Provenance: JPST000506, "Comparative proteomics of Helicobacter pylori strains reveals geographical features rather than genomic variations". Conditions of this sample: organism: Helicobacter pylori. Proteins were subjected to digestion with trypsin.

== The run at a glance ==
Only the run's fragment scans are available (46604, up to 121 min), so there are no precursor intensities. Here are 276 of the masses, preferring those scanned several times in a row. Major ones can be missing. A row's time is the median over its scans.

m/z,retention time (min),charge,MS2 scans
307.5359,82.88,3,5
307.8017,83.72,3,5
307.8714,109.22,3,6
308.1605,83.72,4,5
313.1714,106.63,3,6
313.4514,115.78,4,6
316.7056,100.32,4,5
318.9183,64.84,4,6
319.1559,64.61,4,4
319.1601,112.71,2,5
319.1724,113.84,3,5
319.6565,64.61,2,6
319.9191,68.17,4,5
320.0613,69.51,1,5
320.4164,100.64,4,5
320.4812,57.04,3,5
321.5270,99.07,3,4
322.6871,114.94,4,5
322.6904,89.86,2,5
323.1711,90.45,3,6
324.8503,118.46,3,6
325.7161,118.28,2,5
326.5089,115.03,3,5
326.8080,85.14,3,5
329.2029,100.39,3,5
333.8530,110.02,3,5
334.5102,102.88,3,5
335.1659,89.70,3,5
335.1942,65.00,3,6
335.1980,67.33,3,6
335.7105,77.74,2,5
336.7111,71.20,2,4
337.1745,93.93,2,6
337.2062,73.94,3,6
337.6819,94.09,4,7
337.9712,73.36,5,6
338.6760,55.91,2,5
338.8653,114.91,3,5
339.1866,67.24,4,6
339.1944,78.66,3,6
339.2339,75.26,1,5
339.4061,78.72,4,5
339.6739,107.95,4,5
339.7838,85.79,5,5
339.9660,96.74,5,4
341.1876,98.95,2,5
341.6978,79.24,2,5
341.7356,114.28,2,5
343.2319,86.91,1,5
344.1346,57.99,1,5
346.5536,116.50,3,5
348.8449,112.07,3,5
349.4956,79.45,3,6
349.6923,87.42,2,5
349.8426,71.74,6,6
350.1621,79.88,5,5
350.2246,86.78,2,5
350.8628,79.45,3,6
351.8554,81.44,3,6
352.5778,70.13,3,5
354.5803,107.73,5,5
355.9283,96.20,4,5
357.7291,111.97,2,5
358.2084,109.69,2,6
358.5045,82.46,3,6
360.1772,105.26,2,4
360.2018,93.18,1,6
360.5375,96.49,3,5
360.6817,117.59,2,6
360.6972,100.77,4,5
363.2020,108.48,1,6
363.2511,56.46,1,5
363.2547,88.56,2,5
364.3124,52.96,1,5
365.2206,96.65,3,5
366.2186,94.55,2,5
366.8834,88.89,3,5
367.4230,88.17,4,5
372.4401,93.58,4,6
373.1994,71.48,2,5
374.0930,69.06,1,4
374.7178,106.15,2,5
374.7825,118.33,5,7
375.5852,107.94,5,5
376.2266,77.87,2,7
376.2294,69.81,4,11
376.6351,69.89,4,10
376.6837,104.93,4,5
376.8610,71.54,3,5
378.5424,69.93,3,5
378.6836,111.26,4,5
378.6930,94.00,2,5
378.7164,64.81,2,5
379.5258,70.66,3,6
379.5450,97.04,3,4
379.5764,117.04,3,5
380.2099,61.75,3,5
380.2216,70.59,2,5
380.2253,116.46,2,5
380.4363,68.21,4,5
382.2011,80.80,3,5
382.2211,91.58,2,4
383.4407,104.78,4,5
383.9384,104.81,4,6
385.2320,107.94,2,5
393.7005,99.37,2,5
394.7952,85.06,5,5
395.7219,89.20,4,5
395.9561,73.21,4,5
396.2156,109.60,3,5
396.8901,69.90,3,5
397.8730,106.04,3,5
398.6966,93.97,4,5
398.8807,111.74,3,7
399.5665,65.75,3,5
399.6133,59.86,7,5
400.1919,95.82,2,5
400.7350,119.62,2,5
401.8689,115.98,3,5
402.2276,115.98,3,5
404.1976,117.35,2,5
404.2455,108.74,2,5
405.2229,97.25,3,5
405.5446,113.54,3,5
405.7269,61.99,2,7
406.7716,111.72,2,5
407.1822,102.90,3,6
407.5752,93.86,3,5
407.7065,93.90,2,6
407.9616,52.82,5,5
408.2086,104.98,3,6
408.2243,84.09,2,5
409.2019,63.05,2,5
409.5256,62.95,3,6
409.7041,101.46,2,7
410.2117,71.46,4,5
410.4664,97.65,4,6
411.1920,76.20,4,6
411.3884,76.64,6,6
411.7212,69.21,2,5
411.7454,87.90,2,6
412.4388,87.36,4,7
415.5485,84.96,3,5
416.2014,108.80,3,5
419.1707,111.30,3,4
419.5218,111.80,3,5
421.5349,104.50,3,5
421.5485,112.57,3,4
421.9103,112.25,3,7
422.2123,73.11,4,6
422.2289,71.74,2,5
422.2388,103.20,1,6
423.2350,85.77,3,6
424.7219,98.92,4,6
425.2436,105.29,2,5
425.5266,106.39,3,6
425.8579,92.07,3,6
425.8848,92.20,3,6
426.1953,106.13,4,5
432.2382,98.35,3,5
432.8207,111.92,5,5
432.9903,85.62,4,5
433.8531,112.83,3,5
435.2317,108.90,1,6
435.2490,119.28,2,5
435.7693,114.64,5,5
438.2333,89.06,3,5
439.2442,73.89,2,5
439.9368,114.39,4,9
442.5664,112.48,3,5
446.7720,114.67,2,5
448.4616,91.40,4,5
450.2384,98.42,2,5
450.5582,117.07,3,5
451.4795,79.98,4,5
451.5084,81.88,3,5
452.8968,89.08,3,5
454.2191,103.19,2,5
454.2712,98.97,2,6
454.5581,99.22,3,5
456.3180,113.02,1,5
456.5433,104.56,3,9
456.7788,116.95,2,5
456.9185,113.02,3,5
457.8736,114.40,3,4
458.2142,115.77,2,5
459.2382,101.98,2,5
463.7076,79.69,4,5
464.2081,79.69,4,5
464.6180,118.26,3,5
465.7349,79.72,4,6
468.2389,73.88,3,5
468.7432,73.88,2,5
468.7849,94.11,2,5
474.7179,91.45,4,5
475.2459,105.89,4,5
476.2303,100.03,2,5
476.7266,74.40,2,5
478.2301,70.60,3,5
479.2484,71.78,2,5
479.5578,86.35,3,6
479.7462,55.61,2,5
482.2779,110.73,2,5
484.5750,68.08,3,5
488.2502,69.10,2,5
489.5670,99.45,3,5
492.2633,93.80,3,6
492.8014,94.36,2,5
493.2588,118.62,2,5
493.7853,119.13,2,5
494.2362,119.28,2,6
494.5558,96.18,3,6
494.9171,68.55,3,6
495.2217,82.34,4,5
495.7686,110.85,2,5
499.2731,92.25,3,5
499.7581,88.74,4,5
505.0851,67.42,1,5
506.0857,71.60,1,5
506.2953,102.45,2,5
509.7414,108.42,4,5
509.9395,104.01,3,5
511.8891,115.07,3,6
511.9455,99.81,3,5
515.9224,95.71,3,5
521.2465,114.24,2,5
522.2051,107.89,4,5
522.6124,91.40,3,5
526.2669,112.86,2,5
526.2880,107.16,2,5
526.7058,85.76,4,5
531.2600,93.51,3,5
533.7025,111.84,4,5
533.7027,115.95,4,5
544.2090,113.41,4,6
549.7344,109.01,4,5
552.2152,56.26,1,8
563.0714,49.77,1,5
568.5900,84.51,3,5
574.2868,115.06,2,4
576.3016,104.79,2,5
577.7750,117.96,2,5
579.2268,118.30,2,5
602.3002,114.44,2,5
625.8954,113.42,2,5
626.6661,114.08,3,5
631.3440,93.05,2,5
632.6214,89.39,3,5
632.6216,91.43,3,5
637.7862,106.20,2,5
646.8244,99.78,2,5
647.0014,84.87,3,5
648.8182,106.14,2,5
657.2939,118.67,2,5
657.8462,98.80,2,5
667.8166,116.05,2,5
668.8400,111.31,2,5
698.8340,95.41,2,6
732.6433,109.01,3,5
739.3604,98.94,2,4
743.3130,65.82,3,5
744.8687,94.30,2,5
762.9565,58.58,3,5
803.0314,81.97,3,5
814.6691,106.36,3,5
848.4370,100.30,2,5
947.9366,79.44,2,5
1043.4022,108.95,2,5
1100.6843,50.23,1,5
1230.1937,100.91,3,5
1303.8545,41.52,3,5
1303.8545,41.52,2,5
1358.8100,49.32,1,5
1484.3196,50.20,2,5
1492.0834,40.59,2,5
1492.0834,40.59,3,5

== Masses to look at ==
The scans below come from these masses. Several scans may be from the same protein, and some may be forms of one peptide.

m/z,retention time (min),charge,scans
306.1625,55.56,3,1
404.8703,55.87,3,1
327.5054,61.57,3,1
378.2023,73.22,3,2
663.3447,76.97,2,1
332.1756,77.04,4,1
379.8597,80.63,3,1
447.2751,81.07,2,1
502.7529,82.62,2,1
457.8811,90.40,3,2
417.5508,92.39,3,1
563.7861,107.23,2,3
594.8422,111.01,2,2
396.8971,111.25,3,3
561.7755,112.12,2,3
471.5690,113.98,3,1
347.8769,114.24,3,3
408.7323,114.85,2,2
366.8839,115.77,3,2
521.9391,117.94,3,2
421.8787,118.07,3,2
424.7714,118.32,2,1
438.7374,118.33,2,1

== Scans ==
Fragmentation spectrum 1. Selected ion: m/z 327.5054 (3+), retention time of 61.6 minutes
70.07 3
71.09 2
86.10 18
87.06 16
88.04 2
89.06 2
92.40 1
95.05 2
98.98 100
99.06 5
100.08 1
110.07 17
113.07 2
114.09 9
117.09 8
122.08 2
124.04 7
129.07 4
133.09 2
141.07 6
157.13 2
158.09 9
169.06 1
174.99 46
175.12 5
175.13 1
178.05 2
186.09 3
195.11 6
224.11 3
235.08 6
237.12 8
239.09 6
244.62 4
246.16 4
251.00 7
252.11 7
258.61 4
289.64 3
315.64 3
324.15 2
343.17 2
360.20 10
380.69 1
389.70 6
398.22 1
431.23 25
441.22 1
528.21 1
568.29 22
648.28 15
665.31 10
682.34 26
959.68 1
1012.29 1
Candidate: NALNHANAR [99%]
Identified fragments: 175.12 (y(1)), 246.16 (y(2)), 360.20 (y(3)), 431.23 (y(4)), 568.29 (y(5)), 682.34 (y(6)), 398.22 (y(7)++), 186.09 (b(2)), 343.17 (y(3)-NH3), 665.31 (y(6)-NH3), 389.70 (y(7)-NH3++), 169.06 (b(2)-NH3), 87.06 (a(1)), 158.09 (a(2)), 86.10 (immonium L/I), 110.07 (immonium H)

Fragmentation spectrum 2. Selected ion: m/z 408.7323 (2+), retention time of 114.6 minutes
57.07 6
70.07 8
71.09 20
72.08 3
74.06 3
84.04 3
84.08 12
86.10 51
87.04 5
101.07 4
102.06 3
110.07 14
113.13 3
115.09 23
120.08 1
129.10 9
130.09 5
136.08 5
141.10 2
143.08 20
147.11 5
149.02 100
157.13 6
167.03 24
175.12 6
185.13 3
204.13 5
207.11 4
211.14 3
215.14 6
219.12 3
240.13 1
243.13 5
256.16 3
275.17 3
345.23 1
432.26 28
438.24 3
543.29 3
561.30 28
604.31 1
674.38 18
Candidate: AALESAVR [99%]
Identified fragments: 175.12 (y(1)), 345.23 (y(3)), 432.26 (y(4)), 561.30 (y(5)), 674.38 (y(6)), 143.08 (b(2)), 256.16 (b(3)), 115.09 (a(2)), 157.13 (internal AL-CO), 185.13 (internal AL), 215.14 (internal LE-CO), 243.13 (internal LE), 72.08 (immonium V), 84.04 (immonium E-H2O), 86.10 (immonium L/I), 102.06 (immonium E)

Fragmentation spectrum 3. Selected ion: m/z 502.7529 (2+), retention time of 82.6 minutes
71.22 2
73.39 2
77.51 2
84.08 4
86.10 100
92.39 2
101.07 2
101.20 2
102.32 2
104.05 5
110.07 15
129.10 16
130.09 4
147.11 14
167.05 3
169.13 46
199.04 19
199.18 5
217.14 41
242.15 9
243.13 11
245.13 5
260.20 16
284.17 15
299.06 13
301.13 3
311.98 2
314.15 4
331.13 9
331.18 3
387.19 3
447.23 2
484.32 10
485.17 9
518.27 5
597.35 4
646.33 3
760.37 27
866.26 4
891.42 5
Candidate: IMNQAYHK [99%]
Identified fragments: 147.11 (y(1)), 284.17 (y(2)), 447.23 (y(3)), 518.27 (y(4)), 646.33 (y(5)), 760.37 (y(6)), 891.42 (y(7)), 245.13 (b(2)), 129.10 (y(1)-H2O), 130.09 (y(1)-NH3), 217.14 (a(2)), 331.18 (a(3)), 301.13 (internal YH), 314.15 (internal NQA), 84.08 (immonium K-NH3), 86.10 (immonium L/I), 101.07 (immonium Q), 104.05 (immonium M), 110.07 (immonium H)

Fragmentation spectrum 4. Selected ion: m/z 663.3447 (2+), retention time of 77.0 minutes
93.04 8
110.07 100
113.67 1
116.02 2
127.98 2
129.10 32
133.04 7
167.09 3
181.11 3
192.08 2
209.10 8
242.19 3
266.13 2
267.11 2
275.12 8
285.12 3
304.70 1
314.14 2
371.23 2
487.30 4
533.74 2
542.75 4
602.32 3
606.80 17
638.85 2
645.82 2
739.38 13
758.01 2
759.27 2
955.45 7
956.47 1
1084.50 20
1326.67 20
Candidate: IKETDHDQAIR [99%]
Identified fragments: 487.30 (y(4)), 602.32 (y(5)), 739.38 (y(6)), 955.45 (y(8)), 1084.50 (y(9)), 542.75 (y(9)++), 606.80 (y(10)++), 242.19 (b(2)), 371.23 (b(3)), 533.74 (y(9)-H2O++), 110.07 (immonium H)

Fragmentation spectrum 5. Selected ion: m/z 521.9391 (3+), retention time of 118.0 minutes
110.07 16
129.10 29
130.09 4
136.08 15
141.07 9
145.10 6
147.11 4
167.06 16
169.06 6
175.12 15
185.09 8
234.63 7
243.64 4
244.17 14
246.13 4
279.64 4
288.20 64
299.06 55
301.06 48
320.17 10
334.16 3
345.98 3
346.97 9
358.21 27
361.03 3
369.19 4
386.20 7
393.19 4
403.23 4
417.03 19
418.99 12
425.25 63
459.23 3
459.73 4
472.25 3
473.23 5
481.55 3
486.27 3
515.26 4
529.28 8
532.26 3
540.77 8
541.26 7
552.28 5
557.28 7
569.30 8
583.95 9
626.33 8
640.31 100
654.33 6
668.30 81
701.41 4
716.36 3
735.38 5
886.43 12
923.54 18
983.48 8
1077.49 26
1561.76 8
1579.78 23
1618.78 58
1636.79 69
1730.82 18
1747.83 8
Candidate: ATKVDGIYDKDPNK [90%]
Identified fragments: 147.11 (y(1)), 358.21 (y(3)), 473.23 (y(4)), 716.36 (y(6)), 129.10 (y(1)-H2O), 130.09 (y(1)-NH3), 145.10 (a(2)), 136.08 (immonium Y)

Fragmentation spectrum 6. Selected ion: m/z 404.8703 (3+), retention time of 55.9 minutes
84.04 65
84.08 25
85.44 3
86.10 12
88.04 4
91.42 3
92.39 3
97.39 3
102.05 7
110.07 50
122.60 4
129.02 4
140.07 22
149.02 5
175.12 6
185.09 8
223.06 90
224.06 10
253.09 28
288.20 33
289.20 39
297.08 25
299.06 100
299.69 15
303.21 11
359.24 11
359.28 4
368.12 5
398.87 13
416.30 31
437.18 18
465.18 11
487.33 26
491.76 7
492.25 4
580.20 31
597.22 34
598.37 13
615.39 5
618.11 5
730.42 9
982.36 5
Candidate: ETDHDQAIRK [99%]
Identified fragments: 303.21 (y(2)), 416.30 (y(3)), 487.33 (y(4)), 615.39 (y(5)), 730.42 (y(6)), 491.76 (y(8)++), 598.37 (y(5)-NH3), 299.69 (y(5)-NH3++), 580.20 (b(5)-H2O), 102.05 (a(1)), 398.87 (parent-H2O+++), 368.12 (internal DHD), 84.04 (immonium E-H2O), 84.08 (immonium K-NH3), 86.10 (immonium L/I), 88.04 (immonium D), 110.07 (immonium H)

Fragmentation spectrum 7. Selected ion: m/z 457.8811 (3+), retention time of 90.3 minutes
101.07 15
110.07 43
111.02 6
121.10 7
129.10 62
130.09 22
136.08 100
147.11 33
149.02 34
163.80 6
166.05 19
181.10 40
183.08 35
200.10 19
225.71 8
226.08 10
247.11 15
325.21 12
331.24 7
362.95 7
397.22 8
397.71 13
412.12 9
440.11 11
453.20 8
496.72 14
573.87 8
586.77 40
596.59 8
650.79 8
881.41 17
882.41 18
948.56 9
Candidate: AQYQGYRDENK [90%]
Identified fragments: 147.11 (y(1)), 881.41 (y(7)), 586.77 (y(9)++), 650.79 (y(10)++), 200.10 (b(2)), 129.10 (y(1)-H2O), 130.09 (y(1)-NH3), 496.72 (y(8)-NH3++), 183.08 (b(2)-NH3), 101.07 (immonium Q), 136.08 (immonium Y), 882.41 (y(7) iso1)

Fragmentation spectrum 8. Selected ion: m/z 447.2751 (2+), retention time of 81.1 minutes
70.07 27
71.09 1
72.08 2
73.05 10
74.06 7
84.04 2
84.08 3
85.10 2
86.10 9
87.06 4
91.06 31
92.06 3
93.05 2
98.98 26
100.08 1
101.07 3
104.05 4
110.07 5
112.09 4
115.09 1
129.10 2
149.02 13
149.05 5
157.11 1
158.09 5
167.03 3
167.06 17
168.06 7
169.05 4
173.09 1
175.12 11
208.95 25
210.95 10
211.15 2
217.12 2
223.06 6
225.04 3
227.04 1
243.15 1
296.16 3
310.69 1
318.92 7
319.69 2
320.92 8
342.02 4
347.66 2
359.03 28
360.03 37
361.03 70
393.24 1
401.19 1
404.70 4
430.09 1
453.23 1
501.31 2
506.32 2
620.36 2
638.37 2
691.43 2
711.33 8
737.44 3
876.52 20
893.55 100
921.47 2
Candidate: RVHINVR [90%]
Identified fragments: 175.12 (y(1)), 501.31 (y(4)), 638.37 (y(5)), 319.69 (y(5)++), 737.44 (y(6)), 393.24 (b(3)), 506.32 (b(4)), 620.36 (b(5)), 310.69 (b(5)++), 157.11 (y(1)-H2O), 158.09 (y(1)-NH3), 893.55 (parent), 72.08 (immonium V), 86.10 (immonium L/I), 87.06 (immonium N), 110.07 (immonium H), 112.09 (immonium R-NH3)

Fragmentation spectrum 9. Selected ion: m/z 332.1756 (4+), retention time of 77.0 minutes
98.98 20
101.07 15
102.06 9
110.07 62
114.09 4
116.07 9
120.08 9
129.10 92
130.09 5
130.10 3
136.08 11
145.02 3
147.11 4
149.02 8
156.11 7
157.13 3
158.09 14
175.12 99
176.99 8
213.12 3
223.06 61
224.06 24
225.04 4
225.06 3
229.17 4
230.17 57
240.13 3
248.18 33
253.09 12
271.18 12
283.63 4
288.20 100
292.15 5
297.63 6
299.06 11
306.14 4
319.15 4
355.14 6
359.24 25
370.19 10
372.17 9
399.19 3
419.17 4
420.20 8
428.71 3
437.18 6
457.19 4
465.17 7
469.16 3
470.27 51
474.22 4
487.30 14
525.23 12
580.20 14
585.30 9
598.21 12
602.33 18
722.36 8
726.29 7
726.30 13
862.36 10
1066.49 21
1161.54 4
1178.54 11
Candidate: IKETDHDQAIR [99%]
Identified fragments: 175.12 (y(1)), 288.20 (y(2)), 359.24 (y(3)), 487.30 (y(4)), 602.33 (y(5)), 370.19 (y(6)++), 420.20 (b(7)++), 158.09 (y(1)-NH3), 271.18 (y(2)-NH3), 470.27 (y(4)-NH3), 585.30 (y(5)-NH3), 722.36 (y(6)-NH3), 1066.49 (y(9)-H2O), 253.09 (internal DH), 469.16 (internal TDHD), 474.22 (internal KETD), 101.07 (immonium Q), 102.06 (immonium E), 110.07 (immonium H)

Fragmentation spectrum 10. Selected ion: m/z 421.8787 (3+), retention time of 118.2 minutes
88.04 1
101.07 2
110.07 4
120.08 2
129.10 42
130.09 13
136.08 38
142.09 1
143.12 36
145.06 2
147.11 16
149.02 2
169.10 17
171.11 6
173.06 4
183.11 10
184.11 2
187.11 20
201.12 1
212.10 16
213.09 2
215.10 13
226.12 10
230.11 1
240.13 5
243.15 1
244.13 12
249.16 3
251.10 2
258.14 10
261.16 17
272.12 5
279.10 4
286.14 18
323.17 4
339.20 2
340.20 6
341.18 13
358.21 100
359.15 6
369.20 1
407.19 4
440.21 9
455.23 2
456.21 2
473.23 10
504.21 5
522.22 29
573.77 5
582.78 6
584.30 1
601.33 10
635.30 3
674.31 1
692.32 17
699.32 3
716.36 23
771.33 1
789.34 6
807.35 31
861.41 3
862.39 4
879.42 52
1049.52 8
Compared with scan 5, this peptide measures about 300.18 Da lighter. The peaks in common include that scan's y(1), y(3), y(4) and y(6).
Candidate: VDGIYDKDPNK [99%]
Identified fragments: 147.11 (y(1)), 261.16 (y(2)), 358.21 (y(3)), 473.23 (y(4)), 601.33 (y(5)), 716.36 (y(6)), 879.42 (y(7)), 440.21 (y(7)++), 1049.52 (y(9)), 582.78 (y(10)++), 215.10 (b(2)), 272.12 (b(3)), 129.10 (y(1)-H2O), 130.09 (y(1)-NH3), 243.15 (y(2)-H2O), 340.20 (y(3)-H2O), 341.18 (y(3)-NH3), 455.23 (y(4)-H2O), 456.21 (y(4)-NH3), 584.30 (y(5)-NH3), 699.32 (y(6)-NH3), 861.41 (y(7)-H2O), 862.39 (y(7)-NH3), 573.77 (y(10)-H2O++), 187.11 (a(2)), 244.13 (a(3)), 143.12 (internal GI-CO), 145.06 (internal DG-CO), 171.11 (internal GI), 173.06 (internal DG), 184.11 (internal PN-CO), 212.10 (internal PN), 213.09 (internal DP), 251.10 (internal YD-CO), 279.10 (internal YD), 286.14 (internal DGI), 359.15 (internal DKD), 407.19 (internal YDK), 522.22 (internal YDKD), 88.04 (immonium D), 136.08 (immonium Y)

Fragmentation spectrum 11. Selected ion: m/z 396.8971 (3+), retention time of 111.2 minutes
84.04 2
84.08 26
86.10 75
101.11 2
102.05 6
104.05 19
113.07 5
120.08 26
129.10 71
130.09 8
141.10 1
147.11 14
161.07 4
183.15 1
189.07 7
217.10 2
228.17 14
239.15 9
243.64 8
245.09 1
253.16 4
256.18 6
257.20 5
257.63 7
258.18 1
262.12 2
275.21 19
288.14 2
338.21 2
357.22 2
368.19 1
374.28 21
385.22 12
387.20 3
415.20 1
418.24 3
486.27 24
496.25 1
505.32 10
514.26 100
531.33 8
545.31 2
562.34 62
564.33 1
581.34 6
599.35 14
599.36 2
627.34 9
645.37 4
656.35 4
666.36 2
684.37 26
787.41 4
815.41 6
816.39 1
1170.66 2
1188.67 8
Candidate: VREELGMVKK [99%]
Identified fragments: 147.11 (y(1)), 275.21 (y(2)), 374.28 (y(3)), 505.32 (y(4)), 253.16 (y(4)++), 562.34 (y(5)), 338.21 (y(6)++), 545.31 (y(9)++), 256.18 (b(2)), 385.22 (b(3)), 514.26 (b(4)), 257.63 (b(4)++), 627.34 (b(5)), 684.37 (b(6)), 815.41 (b(7)), 129.10 (y(1)-H2O), 130.09 (y(1)-NH3), 257.20 (y(2)-H2O), 258.18 (y(2)-NH3), 239.15 (b(2)-NH3), 120.08 (b(2)-NH3++), 368.19 (b(3)-NH3), 496.25 (b(4)-H2O), 666.36 (b(6)-H2O), 357.22 (a(3)), 486.27 (a(4)), 599.35 (a(5)), 787.41 (a(7)), 1188.67 (parent), 161.07 (internal GM-CO), 189.07 (internal GM), 228.17 (internal VK), 288.14 (internal GMV), 415.20 (internal REE), 84.04 (immonium E-H2O), 84.08 (immonium K-NH3), 86.10 (immonium L/I), 101.11 (immonium K), 102.05 (immonium E), 104.05 (immonium M)

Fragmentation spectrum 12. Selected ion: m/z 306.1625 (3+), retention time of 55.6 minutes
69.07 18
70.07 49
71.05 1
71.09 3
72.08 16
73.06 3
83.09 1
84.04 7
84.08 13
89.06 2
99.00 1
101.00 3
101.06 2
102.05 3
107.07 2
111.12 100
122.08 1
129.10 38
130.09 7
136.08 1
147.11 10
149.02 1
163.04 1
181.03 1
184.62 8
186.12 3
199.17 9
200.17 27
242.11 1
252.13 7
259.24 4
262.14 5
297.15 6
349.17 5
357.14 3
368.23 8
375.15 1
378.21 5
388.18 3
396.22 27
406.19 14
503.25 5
Candidate: EGKVPGSDK [99%]
Identified fragments: 147.11 (y(1)), 262.14 (y(2)), 349.17 (y(3)), 406.19 (y(4)), 503.25 (y(5)), 252.13 (y(5)++), 129.10 (y(1)-H2O), 130.09 (y(1)-NH3), 388.18 (y(4)-H2O), 297.15 (b(3)-H2O), 396.22 (b(4)-H2O), 102.05 (a(1)), 242.11 (internal PGS), 357.14 (internal PGSD), 70.07 (immonium P), 72.08 (immonium V), 84.04 (immonium E-H2O), 84.08 (immonium K-NH3)

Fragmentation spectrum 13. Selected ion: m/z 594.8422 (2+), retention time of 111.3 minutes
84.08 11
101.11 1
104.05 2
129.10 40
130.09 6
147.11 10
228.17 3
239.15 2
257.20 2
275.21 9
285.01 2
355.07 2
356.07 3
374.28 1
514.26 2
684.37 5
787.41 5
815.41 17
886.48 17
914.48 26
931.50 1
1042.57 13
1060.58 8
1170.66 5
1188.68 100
Same neutral mass as scan 11, in a different charge state and at about the same time. Shared peaks include that scan's b(4), b(6), b(7), y(1), y(2) and y(3).
Candidate: VREELGMVKK [99%]
Identified fragments: 147.11 (y(1)), 275.21 (y(2)), 374.28 (y(3)), 514.26 (b(4)), 684.37 (b(6)), 815.41 (b(7)), 914.48 (b(8)), 1042.57 (b(9)), 129.10 (y(1)-H2O), 130.09 (y(1)-NH3), 257.20 (y(2)-H2O), 239.15 (b(2)-NH3), 787.41 (a(7)), 886.48 (a(8)), 1188.68 (parent), 84.08 (immonium K-NH3), 101.11 (immonium K), 104.05 (immonium M)

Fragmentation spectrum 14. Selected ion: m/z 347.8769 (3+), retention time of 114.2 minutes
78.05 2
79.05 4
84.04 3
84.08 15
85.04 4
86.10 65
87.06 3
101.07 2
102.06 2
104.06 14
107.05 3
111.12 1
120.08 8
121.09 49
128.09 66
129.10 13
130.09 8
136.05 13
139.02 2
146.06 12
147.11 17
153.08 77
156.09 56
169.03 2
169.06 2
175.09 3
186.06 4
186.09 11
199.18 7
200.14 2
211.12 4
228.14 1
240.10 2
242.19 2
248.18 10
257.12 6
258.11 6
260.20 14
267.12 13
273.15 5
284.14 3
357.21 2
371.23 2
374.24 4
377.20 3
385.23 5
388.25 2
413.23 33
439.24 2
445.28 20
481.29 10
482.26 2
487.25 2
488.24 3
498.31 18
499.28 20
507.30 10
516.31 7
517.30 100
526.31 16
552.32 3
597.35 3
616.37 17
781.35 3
Candidate: ARANLAANLK [99%]
Identified fragments: 147.11 (y(1)), 260.20 (y(2)), 374.24 (y(3)), 445.28 (y(4)), 516.31 (y(5)), 228.14 (b(2)), 413.23 (b(4)), 526.31 (b(5)), 597.35 (b(6)), 129.10 (y(1)-H2O), 130.09 (y(1)-NH3), 242.19 (y(2)-H2O), 357.21 (y(3)-NH3), 499.28 (y(5)-NH3), 211.12 (b(2)-NH3), 385.23 (a(4)), 498.31 (a(5)), 257.12 (internal AAN), 84.08 (immonium K-NH3), 86.10 (immonium L/I), 87.06 (immonium N)

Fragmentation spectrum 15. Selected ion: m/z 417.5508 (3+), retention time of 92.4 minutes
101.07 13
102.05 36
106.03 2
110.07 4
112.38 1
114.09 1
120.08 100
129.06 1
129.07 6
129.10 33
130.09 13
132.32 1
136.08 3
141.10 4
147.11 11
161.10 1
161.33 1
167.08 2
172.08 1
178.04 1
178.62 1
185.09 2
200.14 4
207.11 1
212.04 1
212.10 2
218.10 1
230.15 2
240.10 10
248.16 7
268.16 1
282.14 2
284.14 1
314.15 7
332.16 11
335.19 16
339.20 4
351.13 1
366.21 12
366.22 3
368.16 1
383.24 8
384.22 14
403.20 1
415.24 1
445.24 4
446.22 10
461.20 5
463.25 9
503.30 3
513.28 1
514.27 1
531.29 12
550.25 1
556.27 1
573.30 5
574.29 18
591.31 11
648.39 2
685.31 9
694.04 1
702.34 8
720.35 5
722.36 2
Candidate: KAPSFEQQSTK [99%]
Identified fragments: 147.11 (y(1)), 248.16 (y(2)), 335.19 (y(3)), 463.25 (y(4)), 591.31 (y(5)), 720.35 (y(6)), 200.14 (b(2)), 384.22 (b(4)), 531.29 (b(5)), 129.10 (y(1)-H2O), 130.09 (y(1)-NH3), 230.15 (y(2)-H2O), 445.24 (y(4)-H2O), 446.22 (y(4)-NH3), 573.30 (y(5)-H2O), 574.29 (y(5)-NH3), 702.34 (y(6)-H2O), 366.21 (b(4)-H2O), 513.28 (b(5)-H2O), 514.27 (b(5)-NH3), 503.30 (a(5)), 167.08 (internal PS-H2O), 185.09 (internal PS), 314.15 (internal PSF-H2O), 332.16 (internal PSF), 403.20 (internal APSF), 461.20 (internal PSFE), 101.07 (immonium Q), 102.05 (immonium E), 120.08 (immonium F)

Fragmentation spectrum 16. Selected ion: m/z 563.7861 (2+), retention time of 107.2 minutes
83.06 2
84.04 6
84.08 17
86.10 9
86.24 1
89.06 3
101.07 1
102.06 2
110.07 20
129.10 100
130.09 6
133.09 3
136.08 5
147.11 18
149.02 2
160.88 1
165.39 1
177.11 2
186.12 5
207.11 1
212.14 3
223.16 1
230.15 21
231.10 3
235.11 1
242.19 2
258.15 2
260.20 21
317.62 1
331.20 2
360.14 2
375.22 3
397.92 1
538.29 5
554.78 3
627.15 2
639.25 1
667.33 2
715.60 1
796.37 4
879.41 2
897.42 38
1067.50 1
Candidate: TKTEEYDLK [99%]
Identified fragments: 147.11 (y(1)), 260.20 (y(2)), 375.22 (y(3)), 538.29 (y(4)), 667.33 (y(5)), 796.37 (y(6)), 897.42 (y(7)), 230.15 (b(2)), 331.20 (b(3)), 129.10 (y(1)-H2O), 130.09 (y(1)-NH3), 242.19 (y(2)-H2O), 879.41 (y(7)-H2O), 212.14 (b(2)-H2O), 554.78 (parent-H2O++), 231.10 (internal TE), 360.14 (internal TEE), 84.04 (immonium E-H2O), 84.08 (immonium K-NH3), 86.10 (immonium L/I), 102.06 (immonium E), 136.08 (immonium Y)

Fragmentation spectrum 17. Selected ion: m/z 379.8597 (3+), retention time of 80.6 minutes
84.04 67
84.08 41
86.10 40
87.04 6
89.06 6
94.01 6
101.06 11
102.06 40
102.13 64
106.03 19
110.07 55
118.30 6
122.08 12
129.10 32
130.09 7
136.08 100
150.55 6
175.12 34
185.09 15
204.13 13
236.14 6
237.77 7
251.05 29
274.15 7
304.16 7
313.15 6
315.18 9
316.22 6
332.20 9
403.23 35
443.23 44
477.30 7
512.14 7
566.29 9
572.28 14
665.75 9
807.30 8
Candidate: RASQEYVER [99%]
Identified fragments: 175.12 (y(1)), 304.16 (y(2)), 403.23 (y(3)), 566.29 (y(4)), 315.18 (b(3)), 443.23 (b(4)), 572.28 (b(5)), 84.04 (immonium E-H2O), 102.06 (immonium E), 136.08 (immonium Y)

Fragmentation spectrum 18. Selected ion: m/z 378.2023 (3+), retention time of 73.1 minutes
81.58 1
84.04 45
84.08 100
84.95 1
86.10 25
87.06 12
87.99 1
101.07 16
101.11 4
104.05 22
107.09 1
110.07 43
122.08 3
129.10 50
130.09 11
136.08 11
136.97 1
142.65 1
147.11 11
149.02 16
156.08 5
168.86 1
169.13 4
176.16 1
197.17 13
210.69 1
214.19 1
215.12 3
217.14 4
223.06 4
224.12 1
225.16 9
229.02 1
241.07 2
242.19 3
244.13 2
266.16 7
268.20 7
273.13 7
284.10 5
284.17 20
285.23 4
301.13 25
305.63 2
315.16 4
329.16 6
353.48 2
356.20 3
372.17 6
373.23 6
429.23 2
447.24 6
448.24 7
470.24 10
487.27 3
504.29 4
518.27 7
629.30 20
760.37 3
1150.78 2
Relative to scan 3, this peptide measures about 128.09 Da heavier. The peaks in common include that scan's y(1), y(2), y(3), y(4) and y(6). Moved by the same mass: scan 3's b(2) to 373.23 (b(3) here).
Candidate: KIMNQAYHK [99%]
Identified fragments: 147.11 (y(1)), 284.17 (y(2)), 447.24 (y(3)), 224.12 (y(3)++), 518.27 (y(4)), 760.37 (y(6)), 242.19 (b(2)), 373.23 (b(3)), 487.27 (b(4)), 244.13 (b(4)++), 129.10 (y(1)-H2O), 130.09 (y(1)-NH3), 266.16 (y(2)-H2O), 629.30 (y(5)-NH3), 315.16 (y(5)-NH3++), 225.16 (b(2)-NH3), 356.20 (b(3)-NH3), 470.24 (b(4)-NH3), 101.11 (a(1)), 214.19 (a(2)), 372.17 (internal AYH), 84.04 (immonium Q-NH3), 84.08 (immonium K-NH3), 86.10 (immonium L/I), 87.06 (immonium N), 101.07 (immonium Q), 104.05 (immonium M), 110.07 (immonium H), 136.08 (immonium Y)

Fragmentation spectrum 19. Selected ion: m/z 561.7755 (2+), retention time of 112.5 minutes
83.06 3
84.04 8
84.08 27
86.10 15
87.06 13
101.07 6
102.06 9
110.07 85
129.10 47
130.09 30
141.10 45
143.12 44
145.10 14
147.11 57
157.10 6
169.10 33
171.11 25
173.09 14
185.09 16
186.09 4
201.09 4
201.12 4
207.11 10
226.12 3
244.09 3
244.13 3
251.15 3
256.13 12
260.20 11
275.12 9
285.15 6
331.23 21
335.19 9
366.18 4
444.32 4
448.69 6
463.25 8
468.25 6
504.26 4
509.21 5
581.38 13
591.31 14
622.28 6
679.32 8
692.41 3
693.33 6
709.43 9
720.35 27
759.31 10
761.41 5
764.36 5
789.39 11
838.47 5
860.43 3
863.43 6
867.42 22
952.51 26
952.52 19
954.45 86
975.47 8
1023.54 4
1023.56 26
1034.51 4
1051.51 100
Compared with scan 15, the neutral mass is about 128.09 Da lighter. Shared peaks include that scan's y(1), y(3), y(4), y(5) and y(6). Moved by the same mass: that scan's b(4) to 256.13 (b(3) here).
Candidate: APSFEQQSTK [99%]
Identified fragments: 147.11 (y(1)), 335.19 (y(3)), 463.25 (y(4)), 591.31 (y(5)), 720.35 (y(6)), 867.42 (y(7)), 954.45 (y(8)), 1051.51 (y(9)), 169.10 (b(2)), 256.13 (b(3)), 129.10 (y(1)-H2O), 130.09 (y(1)-NH3), 141.10 (a(2)), 157.10 (internal PS-CO), 185.09 (internal PS), 84.04 (immonium E-H2O), 84.08 (immonium K-NH3), 101.07 (immonium Q), 102.06 (immonium E)

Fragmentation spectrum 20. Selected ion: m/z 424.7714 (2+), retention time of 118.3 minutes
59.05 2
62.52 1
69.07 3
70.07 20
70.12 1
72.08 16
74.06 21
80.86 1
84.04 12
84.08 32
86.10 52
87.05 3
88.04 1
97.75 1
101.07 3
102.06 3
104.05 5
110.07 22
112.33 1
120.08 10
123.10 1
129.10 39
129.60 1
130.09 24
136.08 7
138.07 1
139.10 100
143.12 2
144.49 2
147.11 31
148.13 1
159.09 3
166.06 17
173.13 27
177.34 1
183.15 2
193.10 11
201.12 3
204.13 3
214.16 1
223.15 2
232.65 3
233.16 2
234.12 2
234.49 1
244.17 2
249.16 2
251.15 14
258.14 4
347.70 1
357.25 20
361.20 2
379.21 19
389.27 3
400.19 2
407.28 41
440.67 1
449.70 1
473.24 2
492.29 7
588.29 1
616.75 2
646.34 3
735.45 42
Candidate: IHQIPLK [85%]
Identified fragments: 147.11 (y(1)), 357.25 (y(3)), 735.45 (y(6)), 251.15 (b(2)), 379.21 (b(3)), 492.29 (b(4)), 129.10 (y(1)-H2O), 130.09 (y(1)-NH3), 361.20 (b(3)-H2O), 223.15 (a(2)), 70.07 (immonium P), 84.04 (immonium Q-NH3), 84.08 (immonium K-NH3), 86.10 (immonium L/I), 101.07 (immonium Q), 110.07 (immonium H)

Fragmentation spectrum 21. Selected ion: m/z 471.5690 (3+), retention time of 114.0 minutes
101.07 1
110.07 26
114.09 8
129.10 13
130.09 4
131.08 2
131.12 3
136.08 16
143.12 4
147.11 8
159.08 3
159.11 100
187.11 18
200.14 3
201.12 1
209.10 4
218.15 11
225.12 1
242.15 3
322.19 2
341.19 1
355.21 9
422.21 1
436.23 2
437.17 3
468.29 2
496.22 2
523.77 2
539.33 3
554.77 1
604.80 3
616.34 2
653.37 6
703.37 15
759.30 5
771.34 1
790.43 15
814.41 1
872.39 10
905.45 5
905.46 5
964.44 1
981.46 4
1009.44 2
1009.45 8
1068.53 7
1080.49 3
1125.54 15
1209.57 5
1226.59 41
Candidate: SVTGYDHNALHAK [99%]
Identified fragments: 147.11 (y(1)), 218.15 (y(2)), 355.21 (y(3)), 468.29 (y(4)), 539.33 (y(5)), 653.37 (y(6)), 790.43 (y(7)), 905.46 (y(8)), 1068.53 (y(9)), 1125.54 (y(10)), 1226.59 (y(11)), 187.11 (b(2)), 129.10 (y(1)-H2O), 130.09 (y(1)-NH3), 200.14 (y(2)-H2O), 201.12 (y(2)-NH3), 554.77 (y(10)-NH3++), 1209.57 (y(11)-NH3), 604.80 (y(11)-H2O++), 159.11 (a(2)), 131.08 (internal TG-CO), 159.08 (internal TG), 209.10 (internal HA), 322.19 (internal ALH), 436.23 (internal HNAL), 437.17 (internal TGYD), 110.07 (immonium H), 136.08 (immonium Y)

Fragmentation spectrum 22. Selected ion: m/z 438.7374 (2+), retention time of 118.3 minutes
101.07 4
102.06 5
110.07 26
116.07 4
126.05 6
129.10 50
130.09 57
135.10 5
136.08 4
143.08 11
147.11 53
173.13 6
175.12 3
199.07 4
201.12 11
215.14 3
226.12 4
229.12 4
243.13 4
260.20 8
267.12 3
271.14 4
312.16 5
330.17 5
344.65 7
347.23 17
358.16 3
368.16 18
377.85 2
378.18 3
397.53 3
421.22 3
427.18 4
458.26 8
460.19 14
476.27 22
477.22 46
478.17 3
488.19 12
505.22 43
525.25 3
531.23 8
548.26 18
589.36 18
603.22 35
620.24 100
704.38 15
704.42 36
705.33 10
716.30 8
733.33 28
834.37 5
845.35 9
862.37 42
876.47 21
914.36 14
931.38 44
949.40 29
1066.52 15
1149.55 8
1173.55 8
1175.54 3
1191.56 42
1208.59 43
Candidate: TLDADTLK [90%]; alternatively ELSASEIK [10%]
The evidence is split between these peptides.
Identified fragments, assuming the first: 147.11 (y(1)), 260.20 (y(2)), 476.27 (y(4)), 215.14 (b(2)), 330.17 (b(3)), 129.10 (y(1)-H2O), 130.09 (y(1)-NH3), 458.26 (y(4)-H2O), 312.16 (b(3)-H2O), 876.47 (parent)

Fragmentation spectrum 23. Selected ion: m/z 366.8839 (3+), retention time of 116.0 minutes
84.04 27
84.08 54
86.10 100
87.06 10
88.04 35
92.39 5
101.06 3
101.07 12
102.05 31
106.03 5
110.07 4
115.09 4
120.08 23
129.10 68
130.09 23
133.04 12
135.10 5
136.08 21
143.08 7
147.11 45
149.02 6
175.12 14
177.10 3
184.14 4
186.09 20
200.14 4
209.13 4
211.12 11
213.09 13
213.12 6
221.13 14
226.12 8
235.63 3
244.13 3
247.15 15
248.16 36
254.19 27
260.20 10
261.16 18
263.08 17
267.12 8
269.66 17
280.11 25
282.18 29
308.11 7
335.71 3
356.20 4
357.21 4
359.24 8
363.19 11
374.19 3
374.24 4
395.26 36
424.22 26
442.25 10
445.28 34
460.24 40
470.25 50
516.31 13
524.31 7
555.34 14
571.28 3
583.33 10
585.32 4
Candidate: [Carbamidomethyl]-ARANLAANLK [40%]
Identified fragments: 147.11 (y(1)), 260.20 (y(2)), 374.24 (y(3)), 445.28 (y(4)), 516.31 (y(5)), 356.20 (b(3)), 470.25 (b(4)), 235.63 (b(4)++), 583.33 (b(5)), 129.10 (y(1)-H2O), 130.09 (y(1)-NH3), 357.21 (y(3)-NH3), 101.07 (a(1)), 555.34 (a(5)), 84.08 (immonium K-NH3), 86.10 (immonium L/I), 87.06 (immonium N)

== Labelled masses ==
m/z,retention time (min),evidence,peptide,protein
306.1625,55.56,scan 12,EGKVPGSDK,hup
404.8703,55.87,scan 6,ETDHDQAIRK,Neuraminyllactose-binding hemagglutinin (A0AAC8SAL5)
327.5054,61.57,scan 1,NALNHANAR,a variant or close relative of zwf
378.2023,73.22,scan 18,KIMNQAYHK,Neuraminyllactose-binding hemagglutinin (A0AAC8SAL5)
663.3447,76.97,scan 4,IKETDHDQAIR,Neuraminyllactose-binding hemagglutinin (A0AAC8SAL5)
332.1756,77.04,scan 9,IKETDHDQAIR,Neuraminyllactose-binding hemagglutinin (A0AAC8SAL5)
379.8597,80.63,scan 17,RASQEYVER,oipA
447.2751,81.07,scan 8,RVHINVR,motB
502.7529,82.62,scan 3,IMNQAYHK,Neuraminyllactose-binding hemagglutinin (A0AAC8SAL5)
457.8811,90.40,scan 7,AQYQGYRDENK,zwf
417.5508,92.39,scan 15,KAPSFEQQSTK,atpD
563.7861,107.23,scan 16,TKTEEYDLK,Tellurite resistance TerB family protein (A0A1A9HA90)
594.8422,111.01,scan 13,VREELGMVKK,lpp20
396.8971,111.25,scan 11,VREELGMVKK,lpp20
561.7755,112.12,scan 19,APSFEQQSTK,atpD
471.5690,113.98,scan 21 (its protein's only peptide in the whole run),SVTGYDHNALHAK,prephenate dehydrogenase (A0AAW9KDS7) (rests on one peptide)
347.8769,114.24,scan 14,ARANLAANLK,lpp20
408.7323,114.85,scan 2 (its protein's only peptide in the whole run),AALESAVR,fabI (rests on one peptide)
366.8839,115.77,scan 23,[Carbamidomethyl]-ARANLAANLK (only a guess),"lpp20, if the peptide is right"
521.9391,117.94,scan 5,ATKVDGIYDKDPNK,pyrH
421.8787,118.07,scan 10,VDGIYDKDPNK,pyrH
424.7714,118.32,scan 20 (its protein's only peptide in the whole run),IHQIPLK,Periplasmic protein (A0AB36KDZ8) (rests on one peptide)
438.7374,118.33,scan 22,TLDADTLK,oipA (or a close relative)

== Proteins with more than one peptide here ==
- Scans 1 and 7: 2 peptides of Glucose-6-phosphate 1-dehydrogenase (zwf, P56110) or of its close relatives.
- Scans 3, 4, 6, 9 and 18: 4 peptides of Neuraminyllactose-binding hemagglutinin (C2842_02115, A0AAC8SAL5). These scans cover residues 202-221 of its 249 residues.
- Scans 5 and 10: 2 peptides of Uridylate kinase (pyrH, P56106). These scans cover residues 163-176 of its 240 residues.
- Scans 11, 13 and 14: 2 peptides of LPP20 lipoprotein (lpp20, P0A0V0). These scans cover residues 89-98 and 166-175 of its 175 residues. Scan 23 may belong here too.
- Scans 15 and 19: 2 peptides of ATP synthase subunit beta (atpD, Q9ZK81). These scans cover residues 118-128 of its 469 residues.
- Scans 17 and 22: 2 peptides of Outer inflammatory protein (oipA, A0A387K1W4). These scans cover residues 161-169 and 185-192 of its 304 residues. 1 of the peptides could also come from a close relative.